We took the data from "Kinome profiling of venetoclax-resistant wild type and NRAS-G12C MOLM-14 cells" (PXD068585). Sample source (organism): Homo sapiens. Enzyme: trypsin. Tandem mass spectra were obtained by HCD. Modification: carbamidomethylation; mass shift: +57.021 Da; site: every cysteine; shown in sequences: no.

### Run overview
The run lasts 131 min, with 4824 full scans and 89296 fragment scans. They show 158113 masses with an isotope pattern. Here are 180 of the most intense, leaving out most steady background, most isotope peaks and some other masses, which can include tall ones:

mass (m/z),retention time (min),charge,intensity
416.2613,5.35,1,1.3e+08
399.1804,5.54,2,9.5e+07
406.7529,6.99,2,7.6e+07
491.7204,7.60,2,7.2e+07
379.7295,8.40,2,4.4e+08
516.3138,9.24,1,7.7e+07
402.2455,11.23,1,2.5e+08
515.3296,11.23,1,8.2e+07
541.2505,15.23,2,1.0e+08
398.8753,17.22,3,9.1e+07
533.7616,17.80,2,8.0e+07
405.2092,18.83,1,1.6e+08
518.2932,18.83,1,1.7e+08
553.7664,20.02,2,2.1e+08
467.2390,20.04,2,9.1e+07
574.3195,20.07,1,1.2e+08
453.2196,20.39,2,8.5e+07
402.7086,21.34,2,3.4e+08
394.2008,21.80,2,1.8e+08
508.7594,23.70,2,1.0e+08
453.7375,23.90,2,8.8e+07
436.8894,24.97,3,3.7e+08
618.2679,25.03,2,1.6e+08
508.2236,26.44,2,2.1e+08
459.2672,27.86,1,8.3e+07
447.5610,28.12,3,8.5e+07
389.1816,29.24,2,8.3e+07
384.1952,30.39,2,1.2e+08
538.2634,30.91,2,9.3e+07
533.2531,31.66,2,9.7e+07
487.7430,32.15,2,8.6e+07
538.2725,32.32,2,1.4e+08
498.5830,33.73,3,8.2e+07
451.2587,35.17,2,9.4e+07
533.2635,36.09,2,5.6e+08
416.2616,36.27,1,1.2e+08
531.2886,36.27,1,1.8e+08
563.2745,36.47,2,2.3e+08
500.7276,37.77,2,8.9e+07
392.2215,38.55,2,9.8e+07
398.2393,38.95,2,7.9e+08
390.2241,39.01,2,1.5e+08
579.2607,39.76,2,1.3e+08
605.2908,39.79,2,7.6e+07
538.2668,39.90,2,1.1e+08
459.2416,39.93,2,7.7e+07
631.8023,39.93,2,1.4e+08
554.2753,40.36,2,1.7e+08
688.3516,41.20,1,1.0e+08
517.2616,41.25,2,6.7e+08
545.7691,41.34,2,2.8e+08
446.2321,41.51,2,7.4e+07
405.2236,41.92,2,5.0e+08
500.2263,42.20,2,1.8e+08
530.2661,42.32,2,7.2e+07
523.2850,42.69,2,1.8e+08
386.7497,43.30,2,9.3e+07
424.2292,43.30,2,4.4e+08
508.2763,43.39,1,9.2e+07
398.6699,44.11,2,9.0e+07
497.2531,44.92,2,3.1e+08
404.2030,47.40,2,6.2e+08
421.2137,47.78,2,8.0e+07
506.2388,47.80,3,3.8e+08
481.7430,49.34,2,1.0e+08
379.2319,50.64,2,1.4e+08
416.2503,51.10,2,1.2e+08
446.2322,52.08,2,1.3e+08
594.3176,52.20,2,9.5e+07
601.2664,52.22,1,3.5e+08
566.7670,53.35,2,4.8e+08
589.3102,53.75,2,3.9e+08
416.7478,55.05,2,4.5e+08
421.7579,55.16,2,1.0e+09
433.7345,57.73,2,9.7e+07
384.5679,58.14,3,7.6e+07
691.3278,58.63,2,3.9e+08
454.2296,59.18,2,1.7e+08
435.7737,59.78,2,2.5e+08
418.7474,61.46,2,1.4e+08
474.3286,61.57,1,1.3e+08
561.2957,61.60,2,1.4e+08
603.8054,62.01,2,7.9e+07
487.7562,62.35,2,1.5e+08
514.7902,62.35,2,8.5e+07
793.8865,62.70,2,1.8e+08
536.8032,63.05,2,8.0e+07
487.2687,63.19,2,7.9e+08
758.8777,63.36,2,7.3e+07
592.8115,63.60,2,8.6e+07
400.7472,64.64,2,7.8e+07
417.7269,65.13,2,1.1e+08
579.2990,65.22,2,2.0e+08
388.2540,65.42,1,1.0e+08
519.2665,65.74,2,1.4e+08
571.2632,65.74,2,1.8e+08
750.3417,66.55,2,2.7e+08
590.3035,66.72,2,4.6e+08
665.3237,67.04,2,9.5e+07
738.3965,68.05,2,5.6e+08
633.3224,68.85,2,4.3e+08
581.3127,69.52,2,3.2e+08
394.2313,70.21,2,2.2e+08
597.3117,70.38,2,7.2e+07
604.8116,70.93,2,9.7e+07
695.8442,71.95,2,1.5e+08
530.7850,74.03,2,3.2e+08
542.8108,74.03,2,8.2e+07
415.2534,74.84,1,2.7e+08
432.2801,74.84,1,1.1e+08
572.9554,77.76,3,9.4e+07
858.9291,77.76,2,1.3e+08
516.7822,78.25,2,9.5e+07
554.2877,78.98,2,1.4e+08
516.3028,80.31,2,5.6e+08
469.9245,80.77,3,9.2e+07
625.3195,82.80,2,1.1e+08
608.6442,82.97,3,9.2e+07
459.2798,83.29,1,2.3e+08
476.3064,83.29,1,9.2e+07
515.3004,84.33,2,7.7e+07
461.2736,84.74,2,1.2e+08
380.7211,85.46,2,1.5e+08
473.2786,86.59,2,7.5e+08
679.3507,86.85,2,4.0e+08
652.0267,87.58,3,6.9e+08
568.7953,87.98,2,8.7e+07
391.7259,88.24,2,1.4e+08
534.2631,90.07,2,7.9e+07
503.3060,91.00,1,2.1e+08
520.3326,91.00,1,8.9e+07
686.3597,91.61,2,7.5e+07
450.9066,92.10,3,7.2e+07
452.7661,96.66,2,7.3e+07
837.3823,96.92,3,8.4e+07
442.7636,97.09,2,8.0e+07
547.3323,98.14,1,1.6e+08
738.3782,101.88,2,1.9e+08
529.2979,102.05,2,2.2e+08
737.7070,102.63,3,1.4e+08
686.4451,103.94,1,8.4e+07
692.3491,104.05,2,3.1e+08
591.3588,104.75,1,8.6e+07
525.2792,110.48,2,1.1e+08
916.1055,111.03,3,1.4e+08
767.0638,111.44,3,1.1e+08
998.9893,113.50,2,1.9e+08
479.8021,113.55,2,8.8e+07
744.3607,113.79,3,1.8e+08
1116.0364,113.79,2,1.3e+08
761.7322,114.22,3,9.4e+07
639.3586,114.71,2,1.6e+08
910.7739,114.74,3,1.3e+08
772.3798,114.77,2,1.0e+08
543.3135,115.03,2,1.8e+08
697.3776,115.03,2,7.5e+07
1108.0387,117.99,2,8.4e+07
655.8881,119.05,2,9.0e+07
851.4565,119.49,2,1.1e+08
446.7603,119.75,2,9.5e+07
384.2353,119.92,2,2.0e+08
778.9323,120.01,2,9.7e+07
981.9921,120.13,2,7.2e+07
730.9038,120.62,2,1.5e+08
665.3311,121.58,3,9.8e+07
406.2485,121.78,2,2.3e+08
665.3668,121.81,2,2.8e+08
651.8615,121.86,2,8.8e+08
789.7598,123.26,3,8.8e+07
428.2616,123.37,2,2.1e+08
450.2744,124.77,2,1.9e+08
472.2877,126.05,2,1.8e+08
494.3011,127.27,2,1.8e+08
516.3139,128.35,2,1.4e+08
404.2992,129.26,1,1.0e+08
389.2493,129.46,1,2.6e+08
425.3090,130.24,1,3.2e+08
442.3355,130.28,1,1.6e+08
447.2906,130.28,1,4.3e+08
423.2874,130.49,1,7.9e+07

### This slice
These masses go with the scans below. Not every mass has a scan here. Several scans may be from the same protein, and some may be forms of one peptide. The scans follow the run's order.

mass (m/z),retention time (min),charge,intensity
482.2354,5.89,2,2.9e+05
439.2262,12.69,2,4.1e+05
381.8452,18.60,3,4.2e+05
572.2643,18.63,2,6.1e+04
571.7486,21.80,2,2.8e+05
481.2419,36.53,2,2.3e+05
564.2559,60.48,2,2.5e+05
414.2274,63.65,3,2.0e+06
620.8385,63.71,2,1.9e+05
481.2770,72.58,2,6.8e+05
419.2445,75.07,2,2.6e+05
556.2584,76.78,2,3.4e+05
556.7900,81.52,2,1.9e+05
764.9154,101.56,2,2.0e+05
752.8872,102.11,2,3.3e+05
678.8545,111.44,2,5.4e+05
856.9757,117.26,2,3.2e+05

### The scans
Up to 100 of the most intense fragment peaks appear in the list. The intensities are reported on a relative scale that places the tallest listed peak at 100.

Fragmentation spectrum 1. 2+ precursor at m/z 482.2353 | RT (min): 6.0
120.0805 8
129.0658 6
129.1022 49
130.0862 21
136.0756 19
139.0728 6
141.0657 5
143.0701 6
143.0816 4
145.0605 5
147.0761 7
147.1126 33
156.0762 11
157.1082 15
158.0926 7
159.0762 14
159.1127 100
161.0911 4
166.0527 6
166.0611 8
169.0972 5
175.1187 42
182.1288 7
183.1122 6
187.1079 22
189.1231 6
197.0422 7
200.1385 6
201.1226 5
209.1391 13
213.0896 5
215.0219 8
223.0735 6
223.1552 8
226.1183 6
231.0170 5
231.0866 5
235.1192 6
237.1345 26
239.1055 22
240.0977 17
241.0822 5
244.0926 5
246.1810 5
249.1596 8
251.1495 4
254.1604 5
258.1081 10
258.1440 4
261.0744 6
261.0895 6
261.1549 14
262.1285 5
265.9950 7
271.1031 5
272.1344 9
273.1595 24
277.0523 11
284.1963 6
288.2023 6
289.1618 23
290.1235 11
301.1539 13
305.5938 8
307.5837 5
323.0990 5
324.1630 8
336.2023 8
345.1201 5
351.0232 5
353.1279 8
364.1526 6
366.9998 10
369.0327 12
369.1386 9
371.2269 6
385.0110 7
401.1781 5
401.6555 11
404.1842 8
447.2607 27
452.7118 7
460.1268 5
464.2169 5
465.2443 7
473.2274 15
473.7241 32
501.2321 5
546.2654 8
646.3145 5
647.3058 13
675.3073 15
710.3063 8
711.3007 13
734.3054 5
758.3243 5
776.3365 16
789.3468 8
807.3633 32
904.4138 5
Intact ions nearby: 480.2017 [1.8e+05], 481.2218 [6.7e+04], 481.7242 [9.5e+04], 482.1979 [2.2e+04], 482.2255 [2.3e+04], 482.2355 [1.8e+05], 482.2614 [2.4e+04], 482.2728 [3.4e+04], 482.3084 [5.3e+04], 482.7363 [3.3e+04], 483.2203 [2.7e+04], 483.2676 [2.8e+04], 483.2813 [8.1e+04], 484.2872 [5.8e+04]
Ions assigned: 175.12 [y1], 289.16 [y2], 710.31 [y5], 807.36 [y6], 404.18 [y6^2], 254.16 [b2], 546.27 [b4], 675.31 [b5], 789.35 [b6], 157.11 [y1-H2O], 158.09 [y1-NH3], 272.13 [y2-NH3], 401.18 [y3-NH3], 237.13 [b2-NH3], 473.23 [parent-H2O^2], 473.72 [parent-NH3^2], 136.08 [Y immonium]
Best candidate: RPYEENR [near certain, 99%]
Source protein: Heterogeneous nuclear ribonucleoprotein U-like protein 1 (HNRNPUL1, Q9BUJ2)

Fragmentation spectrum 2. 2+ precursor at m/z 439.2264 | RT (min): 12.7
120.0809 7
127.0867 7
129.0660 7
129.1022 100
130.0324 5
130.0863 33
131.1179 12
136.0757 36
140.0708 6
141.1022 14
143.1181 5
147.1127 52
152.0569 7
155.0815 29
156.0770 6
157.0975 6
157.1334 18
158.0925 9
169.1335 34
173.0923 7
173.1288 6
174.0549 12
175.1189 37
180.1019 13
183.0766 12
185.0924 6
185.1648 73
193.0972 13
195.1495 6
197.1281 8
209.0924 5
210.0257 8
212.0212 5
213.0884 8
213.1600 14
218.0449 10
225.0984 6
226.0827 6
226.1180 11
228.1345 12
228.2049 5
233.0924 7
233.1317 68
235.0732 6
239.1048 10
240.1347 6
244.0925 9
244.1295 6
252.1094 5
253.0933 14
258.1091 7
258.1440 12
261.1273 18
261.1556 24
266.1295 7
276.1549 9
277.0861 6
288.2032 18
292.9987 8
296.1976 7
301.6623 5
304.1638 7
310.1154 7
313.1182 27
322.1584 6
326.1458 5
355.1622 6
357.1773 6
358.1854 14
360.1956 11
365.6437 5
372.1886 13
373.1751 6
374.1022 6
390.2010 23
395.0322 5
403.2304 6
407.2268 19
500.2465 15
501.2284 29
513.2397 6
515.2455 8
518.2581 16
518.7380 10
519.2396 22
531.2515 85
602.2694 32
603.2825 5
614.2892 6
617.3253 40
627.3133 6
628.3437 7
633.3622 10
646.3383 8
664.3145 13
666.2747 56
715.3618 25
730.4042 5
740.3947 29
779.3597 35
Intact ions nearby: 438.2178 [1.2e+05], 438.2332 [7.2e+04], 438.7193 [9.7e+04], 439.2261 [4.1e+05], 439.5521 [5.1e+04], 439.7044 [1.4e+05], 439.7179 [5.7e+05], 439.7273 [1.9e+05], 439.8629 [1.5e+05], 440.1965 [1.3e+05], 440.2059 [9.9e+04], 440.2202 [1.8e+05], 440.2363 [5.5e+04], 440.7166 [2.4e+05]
Ions assigned: 147.11 [y1], 261.16 [y2], 390.20 [y3], 518.26 [y4], 617.33 [y5], 730.40 [y6], 261.13 [b2], 360.20 [b3], 129.10 [y1-H2O], 130.09 [y1-NH3], 244.13 [y2-NH3], 372.19 [y3-H2O], 373.18 [y3-NH3], 500.25 [y4-H2O], 501.23 [y4-NH3], 197.13 [b2-CH4SO], 296.20 [b3-CH4SO], 233.13 [a2], 407.23 [parent-CH4SO^2], 357.18 [internal VQE]
Best candidate: M[Oxidation]IVQENK [near certain, 99%]
Source protein: Armadillo repeat-containing protein 6 (ARMC6, Q6NXE6)

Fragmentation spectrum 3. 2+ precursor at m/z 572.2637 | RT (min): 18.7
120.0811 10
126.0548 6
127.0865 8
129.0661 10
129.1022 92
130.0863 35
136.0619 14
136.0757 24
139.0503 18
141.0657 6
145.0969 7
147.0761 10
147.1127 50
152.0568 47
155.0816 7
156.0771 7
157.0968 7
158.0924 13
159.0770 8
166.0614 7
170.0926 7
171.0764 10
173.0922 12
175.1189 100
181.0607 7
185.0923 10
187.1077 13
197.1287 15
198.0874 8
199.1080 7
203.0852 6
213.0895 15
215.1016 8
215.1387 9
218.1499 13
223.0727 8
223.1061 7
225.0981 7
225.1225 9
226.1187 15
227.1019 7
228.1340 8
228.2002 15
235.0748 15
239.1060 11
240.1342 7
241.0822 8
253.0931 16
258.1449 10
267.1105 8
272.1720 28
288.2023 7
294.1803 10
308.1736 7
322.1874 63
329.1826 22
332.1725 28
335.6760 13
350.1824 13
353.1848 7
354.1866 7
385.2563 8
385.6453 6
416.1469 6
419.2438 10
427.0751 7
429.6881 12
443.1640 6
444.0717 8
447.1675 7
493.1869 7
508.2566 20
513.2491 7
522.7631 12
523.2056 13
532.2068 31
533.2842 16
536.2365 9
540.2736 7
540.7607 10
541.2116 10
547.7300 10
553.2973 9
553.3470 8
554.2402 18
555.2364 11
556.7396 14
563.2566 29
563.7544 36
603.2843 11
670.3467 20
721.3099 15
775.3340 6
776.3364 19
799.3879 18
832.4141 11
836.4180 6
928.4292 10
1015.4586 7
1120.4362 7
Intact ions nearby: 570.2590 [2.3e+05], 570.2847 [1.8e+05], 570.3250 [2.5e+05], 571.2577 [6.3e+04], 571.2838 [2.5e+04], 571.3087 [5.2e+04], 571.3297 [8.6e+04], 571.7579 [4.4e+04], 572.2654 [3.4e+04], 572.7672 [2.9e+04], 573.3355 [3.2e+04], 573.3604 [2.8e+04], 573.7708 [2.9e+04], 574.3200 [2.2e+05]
Ions assigned: 175.12 [y1], 288.20 [y2], 419.24 [y3], 533.28 [y4], 670.35 [y5], 335.68 [y5^2], 799.39 [y6], 928.43 [y7], 1015.46 [y8], 158.09 [y1-NH3], 198.09 [b2-H2O], 563.26 [parent-H2O^2], 563.75 [parent-NH3^2]
Best candidate: QSEEHNMLR [near certain, 99%]
Source protein: Importin-11 (IPO11, Q9UI26)

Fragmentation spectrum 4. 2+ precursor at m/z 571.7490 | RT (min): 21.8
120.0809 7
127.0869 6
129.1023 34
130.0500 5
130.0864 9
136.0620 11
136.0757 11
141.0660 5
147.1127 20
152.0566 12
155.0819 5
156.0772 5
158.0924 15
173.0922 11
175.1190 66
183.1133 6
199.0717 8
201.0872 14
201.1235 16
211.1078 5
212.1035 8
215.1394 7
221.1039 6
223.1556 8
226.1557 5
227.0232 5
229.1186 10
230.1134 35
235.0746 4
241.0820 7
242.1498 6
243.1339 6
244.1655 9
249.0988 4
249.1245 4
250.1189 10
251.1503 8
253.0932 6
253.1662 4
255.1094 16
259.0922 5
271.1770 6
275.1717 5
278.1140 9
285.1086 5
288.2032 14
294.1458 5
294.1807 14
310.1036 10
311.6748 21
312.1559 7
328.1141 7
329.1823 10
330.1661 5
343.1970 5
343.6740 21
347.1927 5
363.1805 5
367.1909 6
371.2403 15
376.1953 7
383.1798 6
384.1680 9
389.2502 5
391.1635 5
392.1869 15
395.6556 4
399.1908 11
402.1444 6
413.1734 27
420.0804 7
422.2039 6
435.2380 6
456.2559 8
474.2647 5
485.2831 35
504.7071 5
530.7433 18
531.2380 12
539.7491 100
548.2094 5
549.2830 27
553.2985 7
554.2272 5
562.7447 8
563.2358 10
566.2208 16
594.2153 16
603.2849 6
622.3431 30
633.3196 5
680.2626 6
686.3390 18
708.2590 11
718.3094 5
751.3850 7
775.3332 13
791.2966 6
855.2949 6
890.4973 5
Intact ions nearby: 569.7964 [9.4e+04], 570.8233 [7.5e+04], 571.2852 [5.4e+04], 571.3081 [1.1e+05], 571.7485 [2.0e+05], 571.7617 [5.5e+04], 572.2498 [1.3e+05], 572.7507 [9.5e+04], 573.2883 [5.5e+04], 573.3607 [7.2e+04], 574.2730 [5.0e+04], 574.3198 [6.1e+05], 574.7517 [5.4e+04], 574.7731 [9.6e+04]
Ions assigned: 175.12 [y1], 288.20 [y2], 435.24 [y3], 549.28 [y4], 686.34 [y5], 343.67 [y5^2], 199.07 [b2], 328.11 [b3], 594.22 [b5], 708.26 [b6], 855.29 [b7], 158.09 [y1-NH3], 271.18 [y2-NH3], 371.24 [y3-CH4SO], 485.28 [y4-CH4SO], 622.34 [y5-CH4SO], 311.67 [y5-CH4SO^2], 751.39 [y6-CH4SO], 399.19 [y6-H2O^2], 310.10 [b3-H2O], 791.30 [b7-CH4SO], 566.22 [a5], 680.26 [a6], 539.75 [parent-CH4SO^2], 562.74 [parent-H2O^2], 563.24 [parent-NH3^2]
Best candidate: [Gln->pyro-Glu]-QSEEHNM[Oxidation]LR [near certain, 99%]
Source protein: Importin-11 (IPO11, Q9UI26)

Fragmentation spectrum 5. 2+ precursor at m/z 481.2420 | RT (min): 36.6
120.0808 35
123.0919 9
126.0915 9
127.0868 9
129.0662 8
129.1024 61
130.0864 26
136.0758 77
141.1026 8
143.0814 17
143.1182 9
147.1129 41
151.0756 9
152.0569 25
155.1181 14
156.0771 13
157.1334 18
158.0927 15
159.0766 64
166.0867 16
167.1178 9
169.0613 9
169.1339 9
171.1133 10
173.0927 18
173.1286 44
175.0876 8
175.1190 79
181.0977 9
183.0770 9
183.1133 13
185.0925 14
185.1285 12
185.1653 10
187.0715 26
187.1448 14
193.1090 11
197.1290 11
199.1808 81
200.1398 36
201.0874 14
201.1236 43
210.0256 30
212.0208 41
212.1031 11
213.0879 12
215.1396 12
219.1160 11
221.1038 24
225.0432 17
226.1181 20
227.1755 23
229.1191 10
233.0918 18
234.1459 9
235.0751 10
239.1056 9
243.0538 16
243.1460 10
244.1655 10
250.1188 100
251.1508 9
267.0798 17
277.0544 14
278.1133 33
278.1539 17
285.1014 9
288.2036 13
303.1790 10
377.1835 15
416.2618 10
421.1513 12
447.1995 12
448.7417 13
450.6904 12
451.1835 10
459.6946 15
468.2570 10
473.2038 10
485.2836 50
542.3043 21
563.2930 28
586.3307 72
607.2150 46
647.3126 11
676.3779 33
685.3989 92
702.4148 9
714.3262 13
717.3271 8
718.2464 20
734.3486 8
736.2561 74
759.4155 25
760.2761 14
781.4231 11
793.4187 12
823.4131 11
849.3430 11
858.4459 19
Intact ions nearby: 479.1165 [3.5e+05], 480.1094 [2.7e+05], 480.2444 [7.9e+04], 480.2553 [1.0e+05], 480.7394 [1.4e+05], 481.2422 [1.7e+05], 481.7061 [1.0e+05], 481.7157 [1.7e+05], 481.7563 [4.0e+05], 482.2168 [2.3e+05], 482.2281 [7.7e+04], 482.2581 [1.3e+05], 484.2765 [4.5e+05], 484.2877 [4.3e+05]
Ions assigned: none made
Best candidate: none found

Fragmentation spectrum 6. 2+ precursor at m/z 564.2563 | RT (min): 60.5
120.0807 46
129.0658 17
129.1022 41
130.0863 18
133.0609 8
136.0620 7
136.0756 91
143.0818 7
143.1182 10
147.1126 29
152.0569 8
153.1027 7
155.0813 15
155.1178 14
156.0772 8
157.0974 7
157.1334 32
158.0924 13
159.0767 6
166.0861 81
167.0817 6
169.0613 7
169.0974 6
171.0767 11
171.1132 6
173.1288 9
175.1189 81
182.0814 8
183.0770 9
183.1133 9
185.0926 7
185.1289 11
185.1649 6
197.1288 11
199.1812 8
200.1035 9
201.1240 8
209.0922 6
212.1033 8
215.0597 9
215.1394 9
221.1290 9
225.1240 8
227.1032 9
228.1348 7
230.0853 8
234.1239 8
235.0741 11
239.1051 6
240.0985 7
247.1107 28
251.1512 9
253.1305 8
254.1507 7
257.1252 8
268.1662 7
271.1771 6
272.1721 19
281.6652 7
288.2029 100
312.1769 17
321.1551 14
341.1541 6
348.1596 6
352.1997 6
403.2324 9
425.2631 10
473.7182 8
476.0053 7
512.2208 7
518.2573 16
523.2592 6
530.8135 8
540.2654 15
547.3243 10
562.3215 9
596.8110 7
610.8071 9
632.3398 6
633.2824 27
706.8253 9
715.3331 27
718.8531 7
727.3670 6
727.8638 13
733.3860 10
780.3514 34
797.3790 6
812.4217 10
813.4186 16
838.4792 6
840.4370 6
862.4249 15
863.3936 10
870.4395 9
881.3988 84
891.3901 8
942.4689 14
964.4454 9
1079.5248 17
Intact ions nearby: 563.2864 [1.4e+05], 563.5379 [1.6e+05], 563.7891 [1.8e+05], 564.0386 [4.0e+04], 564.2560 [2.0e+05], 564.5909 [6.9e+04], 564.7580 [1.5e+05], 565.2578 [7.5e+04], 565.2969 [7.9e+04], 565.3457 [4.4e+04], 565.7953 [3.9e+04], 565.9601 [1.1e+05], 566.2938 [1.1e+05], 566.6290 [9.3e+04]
Ions assigned: 175.12 [y1], 288.20 [y2], 403.23 [y3], 518.26 [y4], 633.28 [y5], 780.35 [y6], 881.40 [y7], 247.11 [b2], 348.16 [b3], 158.09 [y1-NH3], 271.18 [y2-NH3], 863.39 [y7-H2O], 183.11 [b2-CH4SO], 120.08 [F immonium]
Best candidate: VM[Oxidation]TFDDDIR [near certain, 99%]
Source protein: Armadillo repeat-containing protein 6 (ARMC6, Q6NXE6)

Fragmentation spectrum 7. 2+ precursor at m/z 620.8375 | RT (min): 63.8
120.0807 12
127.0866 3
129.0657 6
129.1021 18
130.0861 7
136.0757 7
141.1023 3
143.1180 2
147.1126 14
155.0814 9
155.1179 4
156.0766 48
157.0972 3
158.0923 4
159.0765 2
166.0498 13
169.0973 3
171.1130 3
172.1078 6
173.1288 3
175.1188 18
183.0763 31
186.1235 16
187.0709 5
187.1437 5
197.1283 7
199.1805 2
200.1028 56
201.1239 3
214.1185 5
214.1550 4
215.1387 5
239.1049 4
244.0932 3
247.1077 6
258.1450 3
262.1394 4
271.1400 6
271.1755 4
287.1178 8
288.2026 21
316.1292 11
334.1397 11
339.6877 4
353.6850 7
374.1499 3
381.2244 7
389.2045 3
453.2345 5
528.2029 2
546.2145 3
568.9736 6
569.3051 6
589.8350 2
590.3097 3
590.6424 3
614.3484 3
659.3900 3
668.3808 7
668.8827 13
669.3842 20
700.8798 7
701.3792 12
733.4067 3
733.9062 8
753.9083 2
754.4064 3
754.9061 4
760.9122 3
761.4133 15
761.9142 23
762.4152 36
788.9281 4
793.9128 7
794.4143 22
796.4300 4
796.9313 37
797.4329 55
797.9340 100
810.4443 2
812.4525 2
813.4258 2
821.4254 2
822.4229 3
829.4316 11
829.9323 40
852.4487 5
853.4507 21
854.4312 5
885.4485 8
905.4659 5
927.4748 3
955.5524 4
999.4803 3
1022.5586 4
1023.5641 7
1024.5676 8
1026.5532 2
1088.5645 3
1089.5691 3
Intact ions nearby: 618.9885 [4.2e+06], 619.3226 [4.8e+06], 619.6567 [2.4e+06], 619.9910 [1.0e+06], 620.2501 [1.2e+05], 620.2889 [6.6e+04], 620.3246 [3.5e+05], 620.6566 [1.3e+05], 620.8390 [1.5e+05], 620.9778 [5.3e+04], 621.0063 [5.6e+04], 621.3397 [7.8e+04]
Ions assigned: 147.11 [y1], 381.22 [y3], 813.43 [y7], 927.47 [y8], 215.14 [b2], 129.10 [y1-H2O], 130.09 [y1-NH3], 197.13 [b2-H2O], 187.14 [a2], 120.08 [F immonium]
Best candidate: LTVNGFVEPHK [very likely, 90%]
Source protein: Importin-11 (IPO11, Q9UI26)

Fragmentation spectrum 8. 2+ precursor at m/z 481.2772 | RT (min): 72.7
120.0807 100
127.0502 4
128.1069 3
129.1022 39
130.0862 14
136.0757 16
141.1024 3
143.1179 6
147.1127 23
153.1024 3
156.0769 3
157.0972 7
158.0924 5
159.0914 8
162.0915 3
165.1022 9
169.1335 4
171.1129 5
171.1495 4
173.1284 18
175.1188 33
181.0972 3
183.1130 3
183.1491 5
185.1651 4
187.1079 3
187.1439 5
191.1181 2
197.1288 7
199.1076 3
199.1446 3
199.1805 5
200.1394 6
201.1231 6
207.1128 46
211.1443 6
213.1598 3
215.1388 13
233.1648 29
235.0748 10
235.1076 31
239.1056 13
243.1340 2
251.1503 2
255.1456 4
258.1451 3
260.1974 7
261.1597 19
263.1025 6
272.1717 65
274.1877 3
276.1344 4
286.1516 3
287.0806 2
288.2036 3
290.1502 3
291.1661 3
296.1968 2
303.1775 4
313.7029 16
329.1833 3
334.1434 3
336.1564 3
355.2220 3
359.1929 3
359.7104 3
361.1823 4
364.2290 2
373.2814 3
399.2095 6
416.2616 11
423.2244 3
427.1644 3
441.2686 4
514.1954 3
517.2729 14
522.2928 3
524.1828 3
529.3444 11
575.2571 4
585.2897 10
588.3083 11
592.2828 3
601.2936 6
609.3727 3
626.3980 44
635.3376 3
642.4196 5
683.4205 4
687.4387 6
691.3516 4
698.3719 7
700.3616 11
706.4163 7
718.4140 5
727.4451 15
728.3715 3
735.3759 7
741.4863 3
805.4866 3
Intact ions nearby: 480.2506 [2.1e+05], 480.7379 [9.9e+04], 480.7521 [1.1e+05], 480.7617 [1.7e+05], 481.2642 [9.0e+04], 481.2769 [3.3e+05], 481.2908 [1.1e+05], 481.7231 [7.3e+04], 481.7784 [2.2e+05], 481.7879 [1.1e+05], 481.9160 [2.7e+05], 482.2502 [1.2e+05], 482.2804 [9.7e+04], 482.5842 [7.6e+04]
Ions assigned: 175.12 [y1], 303.18 [y2], 416.26 [y3], 529.34 [y4], 626.40 [y5], 313.70 [y5^2], 727.45 [y6], 364.23 [y6^2], 235.11 [b2], 336.16 [b3], 158.09 [y1-NH3], 286.15 [y2-NH3], 609.37 [y5-NH3], 355.22 [y6-H2O^2], 207.11 [a2], 120.08 [F immonium]
Best candidate: SFTPLIQR [near certain, 99%]
Source protein: Importin-11 (IPO11, Q9UI26)

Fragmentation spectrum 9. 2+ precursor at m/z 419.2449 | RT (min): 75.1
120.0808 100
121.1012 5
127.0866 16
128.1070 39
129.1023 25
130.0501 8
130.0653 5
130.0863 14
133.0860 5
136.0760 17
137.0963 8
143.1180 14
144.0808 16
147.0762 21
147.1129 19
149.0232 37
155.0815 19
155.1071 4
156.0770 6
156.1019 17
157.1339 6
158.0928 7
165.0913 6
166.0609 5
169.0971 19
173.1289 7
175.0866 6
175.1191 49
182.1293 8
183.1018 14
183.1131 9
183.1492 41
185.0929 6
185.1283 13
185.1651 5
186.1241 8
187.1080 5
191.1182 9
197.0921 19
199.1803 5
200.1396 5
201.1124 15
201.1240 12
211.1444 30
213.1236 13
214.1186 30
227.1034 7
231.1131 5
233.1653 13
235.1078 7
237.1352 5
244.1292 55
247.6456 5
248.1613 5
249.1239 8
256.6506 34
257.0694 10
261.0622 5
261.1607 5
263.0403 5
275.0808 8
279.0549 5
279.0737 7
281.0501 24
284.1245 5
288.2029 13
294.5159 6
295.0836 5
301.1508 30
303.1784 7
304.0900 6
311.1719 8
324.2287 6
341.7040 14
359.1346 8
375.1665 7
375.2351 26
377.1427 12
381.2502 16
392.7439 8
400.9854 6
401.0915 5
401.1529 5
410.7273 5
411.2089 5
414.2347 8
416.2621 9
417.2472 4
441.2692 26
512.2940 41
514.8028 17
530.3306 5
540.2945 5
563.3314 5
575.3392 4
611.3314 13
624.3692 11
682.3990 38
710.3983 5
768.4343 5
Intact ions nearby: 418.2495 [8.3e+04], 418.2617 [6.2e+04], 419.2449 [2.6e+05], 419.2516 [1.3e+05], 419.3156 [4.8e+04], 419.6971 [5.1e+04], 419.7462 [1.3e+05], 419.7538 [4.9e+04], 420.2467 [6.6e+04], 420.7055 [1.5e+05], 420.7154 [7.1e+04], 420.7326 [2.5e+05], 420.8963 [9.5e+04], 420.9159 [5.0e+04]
Ions assigned: 147.08 [y1], 244.13 [y2], 301.15 [y3], 414.23 [y4], 624.37 [y6], 214.12 [b2], 311.17 [b3], 130.05 [y1-NH3], 227.10 [y2-NH3], 284.12 [y3-NH3], 197.09 [b2-NH3], 186.12 [a2], 410.73 [parent-NH3^2]
Best candidate: VNPILGPQ [near certain, 99%]
Source protein: Importin-11 (IPO11, Q9UI26)

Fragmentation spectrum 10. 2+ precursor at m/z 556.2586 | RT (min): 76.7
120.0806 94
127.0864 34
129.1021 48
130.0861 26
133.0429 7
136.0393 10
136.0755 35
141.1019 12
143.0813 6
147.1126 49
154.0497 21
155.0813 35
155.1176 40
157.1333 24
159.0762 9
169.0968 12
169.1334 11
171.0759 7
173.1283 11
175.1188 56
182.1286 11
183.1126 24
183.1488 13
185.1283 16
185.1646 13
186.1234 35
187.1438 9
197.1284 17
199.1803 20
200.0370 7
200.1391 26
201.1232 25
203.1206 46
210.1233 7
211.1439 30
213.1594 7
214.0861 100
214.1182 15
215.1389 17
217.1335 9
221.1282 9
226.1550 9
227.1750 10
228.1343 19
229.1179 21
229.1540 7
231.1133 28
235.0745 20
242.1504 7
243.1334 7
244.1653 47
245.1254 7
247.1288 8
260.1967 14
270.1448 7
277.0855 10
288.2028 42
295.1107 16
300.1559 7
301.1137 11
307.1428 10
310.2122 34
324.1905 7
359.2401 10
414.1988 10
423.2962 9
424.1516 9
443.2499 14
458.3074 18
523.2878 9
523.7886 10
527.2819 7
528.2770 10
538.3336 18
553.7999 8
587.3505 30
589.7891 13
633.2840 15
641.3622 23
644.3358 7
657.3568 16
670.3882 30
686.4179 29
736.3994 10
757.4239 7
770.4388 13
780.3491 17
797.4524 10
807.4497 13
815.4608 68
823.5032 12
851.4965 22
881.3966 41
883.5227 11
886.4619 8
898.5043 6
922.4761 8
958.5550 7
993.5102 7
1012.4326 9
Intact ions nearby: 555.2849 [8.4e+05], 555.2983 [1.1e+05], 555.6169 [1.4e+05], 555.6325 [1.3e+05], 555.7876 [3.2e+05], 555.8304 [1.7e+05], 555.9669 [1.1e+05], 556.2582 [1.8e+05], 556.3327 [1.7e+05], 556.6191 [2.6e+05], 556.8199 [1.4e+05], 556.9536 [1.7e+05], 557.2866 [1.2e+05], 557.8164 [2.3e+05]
Compared with scan 6, this peptide measures about 16.00 Da lighter. Recurring here: that scan's y1, y2, y5, y6 and y7. Shifted by that mass: that scan's b2 to 231.11.
Ions assigned: 175.12 [y1], 288.20 [y2], 633.28 [y5], 780.35 [y6], 881.40 [y7], 1012.43 [y8], 231.11 [b2], 203.12 [a2], 120.08 [F immonium]
Best candidate: VMTFDDDIR [near certain, 99%]
Source protein: Armadillo repeat-containing protein 6 (ARMC6, Q6NXE6)
Another precursor seems to contribute: FM[Oxidation]EVEVAIR [z=2] - 295.11 [b2], 359.24 [y3], 424.15 [b3], 458.31 [y4], 587.35 [y5], 686.42 [y6], 815.46 [y7]

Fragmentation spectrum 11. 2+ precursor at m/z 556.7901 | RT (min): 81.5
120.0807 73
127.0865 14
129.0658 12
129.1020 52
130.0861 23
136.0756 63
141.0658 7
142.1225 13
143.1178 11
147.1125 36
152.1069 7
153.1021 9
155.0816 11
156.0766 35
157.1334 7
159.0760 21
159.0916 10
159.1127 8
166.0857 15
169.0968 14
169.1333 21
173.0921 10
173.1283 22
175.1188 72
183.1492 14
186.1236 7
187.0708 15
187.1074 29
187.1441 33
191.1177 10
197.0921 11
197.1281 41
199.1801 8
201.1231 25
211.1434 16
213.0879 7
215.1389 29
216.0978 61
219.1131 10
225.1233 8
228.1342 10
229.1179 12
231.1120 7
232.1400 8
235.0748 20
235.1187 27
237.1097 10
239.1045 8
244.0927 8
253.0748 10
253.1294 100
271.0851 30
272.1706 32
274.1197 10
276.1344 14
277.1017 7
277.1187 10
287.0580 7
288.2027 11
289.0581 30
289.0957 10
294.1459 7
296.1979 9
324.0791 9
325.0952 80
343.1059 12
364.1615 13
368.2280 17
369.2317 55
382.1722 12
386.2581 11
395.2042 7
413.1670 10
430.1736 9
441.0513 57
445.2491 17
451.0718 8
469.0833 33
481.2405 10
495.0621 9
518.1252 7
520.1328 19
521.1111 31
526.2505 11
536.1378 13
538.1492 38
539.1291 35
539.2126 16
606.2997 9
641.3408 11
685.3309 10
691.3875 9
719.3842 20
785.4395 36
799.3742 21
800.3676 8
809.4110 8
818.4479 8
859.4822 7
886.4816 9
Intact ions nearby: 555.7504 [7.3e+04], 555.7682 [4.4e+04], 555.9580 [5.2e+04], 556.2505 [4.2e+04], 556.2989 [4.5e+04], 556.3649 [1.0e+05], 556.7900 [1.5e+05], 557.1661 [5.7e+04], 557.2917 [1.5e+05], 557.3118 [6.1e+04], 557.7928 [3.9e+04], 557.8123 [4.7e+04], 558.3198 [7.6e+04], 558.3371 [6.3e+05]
Relative to scan 7, the neutral mass is about 128.09 Da lighter. The peaks in common include that scan's b2. Moved by the same mass: scan 7's y3 to 253.13 (y2 here), y7 to 685.33 (y6 here), y8 to 799.37 (y7 here).
Ions assigned: 156.08 [y1], 253.13 [y2], 382.17 [y3], 481.24 [y4], 685.33 [y6], 799.37 [y7], 215.14 [b2], 235.12 [y2-H2O], 364.16 [y3-H2O], 197.13 [b2-H2O], 296.20 [b3-H2O], 187.14 [a2], 120.08 [F immonium]
Best candidate: LTVNGFVEPH [near certain, 99%]
Source protein: Importin-11 (IPO11, Q9UI26)

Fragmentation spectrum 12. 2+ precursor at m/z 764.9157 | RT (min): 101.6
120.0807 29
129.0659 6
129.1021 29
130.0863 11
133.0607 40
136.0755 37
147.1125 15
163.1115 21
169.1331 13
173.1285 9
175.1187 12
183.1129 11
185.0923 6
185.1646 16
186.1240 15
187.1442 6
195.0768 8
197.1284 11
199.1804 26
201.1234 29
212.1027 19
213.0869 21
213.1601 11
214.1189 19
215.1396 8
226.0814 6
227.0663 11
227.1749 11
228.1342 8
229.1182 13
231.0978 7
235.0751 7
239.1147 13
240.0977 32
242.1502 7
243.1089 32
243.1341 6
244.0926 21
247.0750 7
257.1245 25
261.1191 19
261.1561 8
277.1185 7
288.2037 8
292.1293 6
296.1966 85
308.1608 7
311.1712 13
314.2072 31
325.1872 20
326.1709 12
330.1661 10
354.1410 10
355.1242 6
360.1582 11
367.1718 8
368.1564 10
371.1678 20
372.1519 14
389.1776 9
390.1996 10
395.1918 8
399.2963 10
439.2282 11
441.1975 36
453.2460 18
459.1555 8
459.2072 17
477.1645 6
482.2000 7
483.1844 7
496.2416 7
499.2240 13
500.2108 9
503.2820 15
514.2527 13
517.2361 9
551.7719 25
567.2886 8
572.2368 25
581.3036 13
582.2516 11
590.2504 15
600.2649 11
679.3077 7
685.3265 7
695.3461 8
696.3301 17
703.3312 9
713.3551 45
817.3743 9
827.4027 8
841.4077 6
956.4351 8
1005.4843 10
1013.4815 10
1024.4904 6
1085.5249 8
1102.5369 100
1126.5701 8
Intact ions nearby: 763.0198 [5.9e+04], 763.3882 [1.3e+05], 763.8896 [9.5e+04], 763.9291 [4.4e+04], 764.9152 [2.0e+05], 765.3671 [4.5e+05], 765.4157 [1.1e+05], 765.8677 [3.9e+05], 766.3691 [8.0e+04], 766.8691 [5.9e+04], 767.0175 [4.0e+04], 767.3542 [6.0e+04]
Ions assigned: 147.11 [y1], 390.20 [y3], 503.28 [y4], 1005.48 [y9], 1102.54 [y10], 551.77 [y10^2], 201.12 [b2], 314.21 [b3], 129.10 [y1-H2O], 130.09 [y1-NH3], 183.11 [b2-H2O], 296.20 [b3-H2O], 173.13 [a2], 600.26 [internal PSDNSV]
Best candidate: LSLLPSDNSVIQDK [near certain, 99%]
Source protein: Importin-11 (IPO11, Q9UI26)

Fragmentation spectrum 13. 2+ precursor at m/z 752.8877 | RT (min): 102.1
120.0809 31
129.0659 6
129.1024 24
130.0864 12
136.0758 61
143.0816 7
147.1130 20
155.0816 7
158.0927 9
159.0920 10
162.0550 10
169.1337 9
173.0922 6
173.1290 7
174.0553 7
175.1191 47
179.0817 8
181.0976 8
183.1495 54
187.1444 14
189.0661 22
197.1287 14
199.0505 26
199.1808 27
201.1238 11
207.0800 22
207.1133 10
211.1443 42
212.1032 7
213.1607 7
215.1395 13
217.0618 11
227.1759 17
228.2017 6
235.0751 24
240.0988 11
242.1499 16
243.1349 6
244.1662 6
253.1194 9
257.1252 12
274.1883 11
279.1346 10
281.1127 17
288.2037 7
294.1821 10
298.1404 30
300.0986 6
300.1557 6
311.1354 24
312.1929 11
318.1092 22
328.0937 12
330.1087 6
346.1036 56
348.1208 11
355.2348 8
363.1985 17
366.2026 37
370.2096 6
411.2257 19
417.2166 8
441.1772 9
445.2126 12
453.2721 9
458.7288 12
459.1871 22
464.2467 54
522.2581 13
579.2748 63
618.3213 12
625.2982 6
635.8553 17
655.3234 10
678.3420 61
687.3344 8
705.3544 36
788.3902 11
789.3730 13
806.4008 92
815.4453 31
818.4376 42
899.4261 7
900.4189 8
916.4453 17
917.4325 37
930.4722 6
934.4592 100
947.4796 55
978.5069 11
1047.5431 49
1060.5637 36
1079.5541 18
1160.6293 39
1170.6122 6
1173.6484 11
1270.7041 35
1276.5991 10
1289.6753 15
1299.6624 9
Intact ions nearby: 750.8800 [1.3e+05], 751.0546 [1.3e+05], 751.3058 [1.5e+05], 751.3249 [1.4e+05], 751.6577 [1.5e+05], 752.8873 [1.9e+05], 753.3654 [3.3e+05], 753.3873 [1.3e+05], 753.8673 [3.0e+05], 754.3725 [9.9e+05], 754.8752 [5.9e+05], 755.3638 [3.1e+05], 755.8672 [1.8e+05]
Ions assigned: 175.12 [y1], 288.20 [y2], 618.32 [y5], 705.35 [y6], 818.44 [y7], 947.48 [y8], 1060.56 [y9], 1173.65 [y10], 1270.70 [y11], 635.86 [y11^2], 235.08 [b2], 445.21 [b4], 687.33 [b6], 158.09 [y1-NH3], 217.06 [b2-H2O], 207.08 [a2], 417.22 [a4]
Best candidate: M[Oxidation]SPLLELSSENLR [near certain, 99%]
Source protein: Importin-11 (IPO11, Q9UI26)

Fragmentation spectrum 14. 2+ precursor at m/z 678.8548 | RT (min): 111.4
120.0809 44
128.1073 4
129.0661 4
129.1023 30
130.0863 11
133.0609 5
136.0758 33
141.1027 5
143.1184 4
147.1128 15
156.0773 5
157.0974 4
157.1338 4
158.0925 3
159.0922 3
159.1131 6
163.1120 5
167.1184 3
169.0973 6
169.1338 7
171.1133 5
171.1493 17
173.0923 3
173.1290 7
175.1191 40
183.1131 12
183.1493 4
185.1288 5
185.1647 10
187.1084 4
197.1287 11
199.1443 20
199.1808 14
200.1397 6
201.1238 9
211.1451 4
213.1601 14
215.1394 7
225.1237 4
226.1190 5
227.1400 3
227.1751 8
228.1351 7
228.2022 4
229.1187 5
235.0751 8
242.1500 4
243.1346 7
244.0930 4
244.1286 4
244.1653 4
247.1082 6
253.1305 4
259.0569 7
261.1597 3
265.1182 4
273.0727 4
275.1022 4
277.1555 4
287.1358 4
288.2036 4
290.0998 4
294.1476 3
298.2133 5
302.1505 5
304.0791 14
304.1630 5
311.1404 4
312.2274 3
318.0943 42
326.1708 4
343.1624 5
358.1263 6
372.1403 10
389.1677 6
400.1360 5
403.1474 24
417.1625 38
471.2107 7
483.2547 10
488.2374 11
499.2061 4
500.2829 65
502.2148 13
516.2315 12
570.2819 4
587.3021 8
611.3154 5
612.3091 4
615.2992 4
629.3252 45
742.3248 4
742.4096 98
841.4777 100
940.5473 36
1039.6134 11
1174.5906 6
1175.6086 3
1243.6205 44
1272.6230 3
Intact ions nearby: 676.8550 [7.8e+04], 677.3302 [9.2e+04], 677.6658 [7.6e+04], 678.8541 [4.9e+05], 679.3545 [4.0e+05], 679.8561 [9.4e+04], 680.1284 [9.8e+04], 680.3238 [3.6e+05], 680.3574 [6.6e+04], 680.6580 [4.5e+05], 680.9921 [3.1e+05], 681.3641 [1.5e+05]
Ions assigned: none made
Best candidate: no peptide assigned

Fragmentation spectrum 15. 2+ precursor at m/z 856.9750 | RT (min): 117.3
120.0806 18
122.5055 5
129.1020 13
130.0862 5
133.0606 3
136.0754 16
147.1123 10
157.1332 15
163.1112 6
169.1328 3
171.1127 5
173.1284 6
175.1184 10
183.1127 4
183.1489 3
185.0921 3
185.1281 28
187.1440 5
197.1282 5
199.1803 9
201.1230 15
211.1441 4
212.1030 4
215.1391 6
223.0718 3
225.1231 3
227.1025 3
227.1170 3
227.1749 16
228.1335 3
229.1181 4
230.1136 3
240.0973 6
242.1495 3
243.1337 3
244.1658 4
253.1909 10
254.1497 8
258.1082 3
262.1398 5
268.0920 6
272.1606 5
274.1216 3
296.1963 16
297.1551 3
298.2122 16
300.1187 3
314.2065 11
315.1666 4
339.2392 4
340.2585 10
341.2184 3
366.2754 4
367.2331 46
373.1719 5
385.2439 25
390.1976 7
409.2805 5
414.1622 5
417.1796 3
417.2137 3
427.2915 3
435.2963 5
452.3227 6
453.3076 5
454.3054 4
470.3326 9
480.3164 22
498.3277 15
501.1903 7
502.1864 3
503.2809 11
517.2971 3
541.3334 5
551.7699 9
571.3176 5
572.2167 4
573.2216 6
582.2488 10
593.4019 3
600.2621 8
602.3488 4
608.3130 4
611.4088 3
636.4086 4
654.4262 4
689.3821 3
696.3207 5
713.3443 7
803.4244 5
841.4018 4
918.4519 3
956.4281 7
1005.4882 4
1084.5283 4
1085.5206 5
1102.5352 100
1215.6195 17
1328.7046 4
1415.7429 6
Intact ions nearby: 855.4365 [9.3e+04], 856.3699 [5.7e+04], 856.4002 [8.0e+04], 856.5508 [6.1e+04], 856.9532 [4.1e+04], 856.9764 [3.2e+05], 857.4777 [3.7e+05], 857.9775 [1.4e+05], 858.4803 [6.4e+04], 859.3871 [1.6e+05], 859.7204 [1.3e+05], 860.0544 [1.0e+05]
Compared with scan 12, the neutral mass is about 184.12 Da heavier. Recurring here: scan 12's y1, y3, y4, y9, y10 and y10^2. Shifted by that mass: that scan's b2 to 385.24 (b4 here), b3 to 498.33 (b5 here).
Ions assigned: 147.11 [y1], 262.14 [y2], 390.20 [y3], 503.28 [y4], 602.35 [y5], 689.38 [y6], 803.42 [y7], 918.45 [y8], 1005.49 [y9], 1102.54 [y10], 551.77 [y10^2], 1215.62 [y11], 608.31 [y11^2], 1328.70 [y12], 1415.74 [y13], 185.13 [b2], 298.21 [b3], 385.24 [b4], 498.33 [b5], 611.41 [b6], 129.10 [y1-H2O], 130.09 [y1-NH3], 373.17 [y3-NH3], 1084.53 [y10-H2O], 367.23 [b4-H2O], 480.32 [b5-H2O], 593.40 [b6-H2O], 157.13 [a2], 470.33 [a5], 173.13 [internal LS-CO], 183.11 [internal LS-H2O], 183.15 [internal LP-CO], 185.09 [internal PS], 199.18 [internal LL-CO], 201.12 [internal LS], 211.14 [internal LP], 227.17 [internal LL], 242.15 [internal IQ], 296.20 [internal LLS-H2O], 300.12 [internal PSD], 314.21 [internal LLS], 341.22 [internal VIQ], 414.16 [internal PSDN], 427.29 [internal LLSL], 501.19 [internal PSDNS], 600.26 [internal PSDNSV]
Best candidate: ALLSLLPSDNSVIQDK [near certain, 99%]
Source protein: Importin-11 (IPO11, Q9UI26)

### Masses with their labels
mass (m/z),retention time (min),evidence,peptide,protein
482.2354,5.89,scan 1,RPYEENR,HNRNPUL1
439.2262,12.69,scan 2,M[Oxidation]IVQENK,ARMC6
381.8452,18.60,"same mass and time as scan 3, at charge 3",QSEEHNMLR,IPO11
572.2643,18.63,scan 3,QSEEHNMLR,IPO11
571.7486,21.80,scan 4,[Gln->pyro-Glu]-QSEEHNM[Oxidation]LR,IPO11
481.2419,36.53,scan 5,unknown,-
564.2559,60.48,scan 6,VM[Oxidation]TFDDDIR,ARMC6
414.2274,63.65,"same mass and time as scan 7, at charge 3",LTVNGFVEPHK,IPO11
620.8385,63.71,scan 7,LTVNGFVEPHK,IPO11
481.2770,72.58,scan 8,SFTPLIQR,IPO11
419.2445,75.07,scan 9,VNPILGPQ,IPO11
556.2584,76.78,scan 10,VMTFDDDIR,ARMC6
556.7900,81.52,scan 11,LTVNGFVEPH,IPO11
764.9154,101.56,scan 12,LSLLPSDNSVIQDK,IPO11
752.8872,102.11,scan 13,M[Oxidation]SPLLELSSENLR,IPO11
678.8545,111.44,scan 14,unknown,-
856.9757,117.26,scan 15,ALLSLLPSDNSVIQDK,IPO11

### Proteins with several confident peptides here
- Scans 2, 6 and 10: 2 peptides of Armadillo repeat-containing protein 6 (ARMC6, Q6NXE6). These scans cover residues 248-256 and 268-274 of its 501 residues.
- Scans 3, 4, 7, 8, 9, 11, 12, 13 and 15: 8 peptides of Importin-11 (IPO11, Q9UI26). These scans cover residues 221-231, 287-294, 612-620, 692-704, 758-765 and 851-866 of its 975 residues.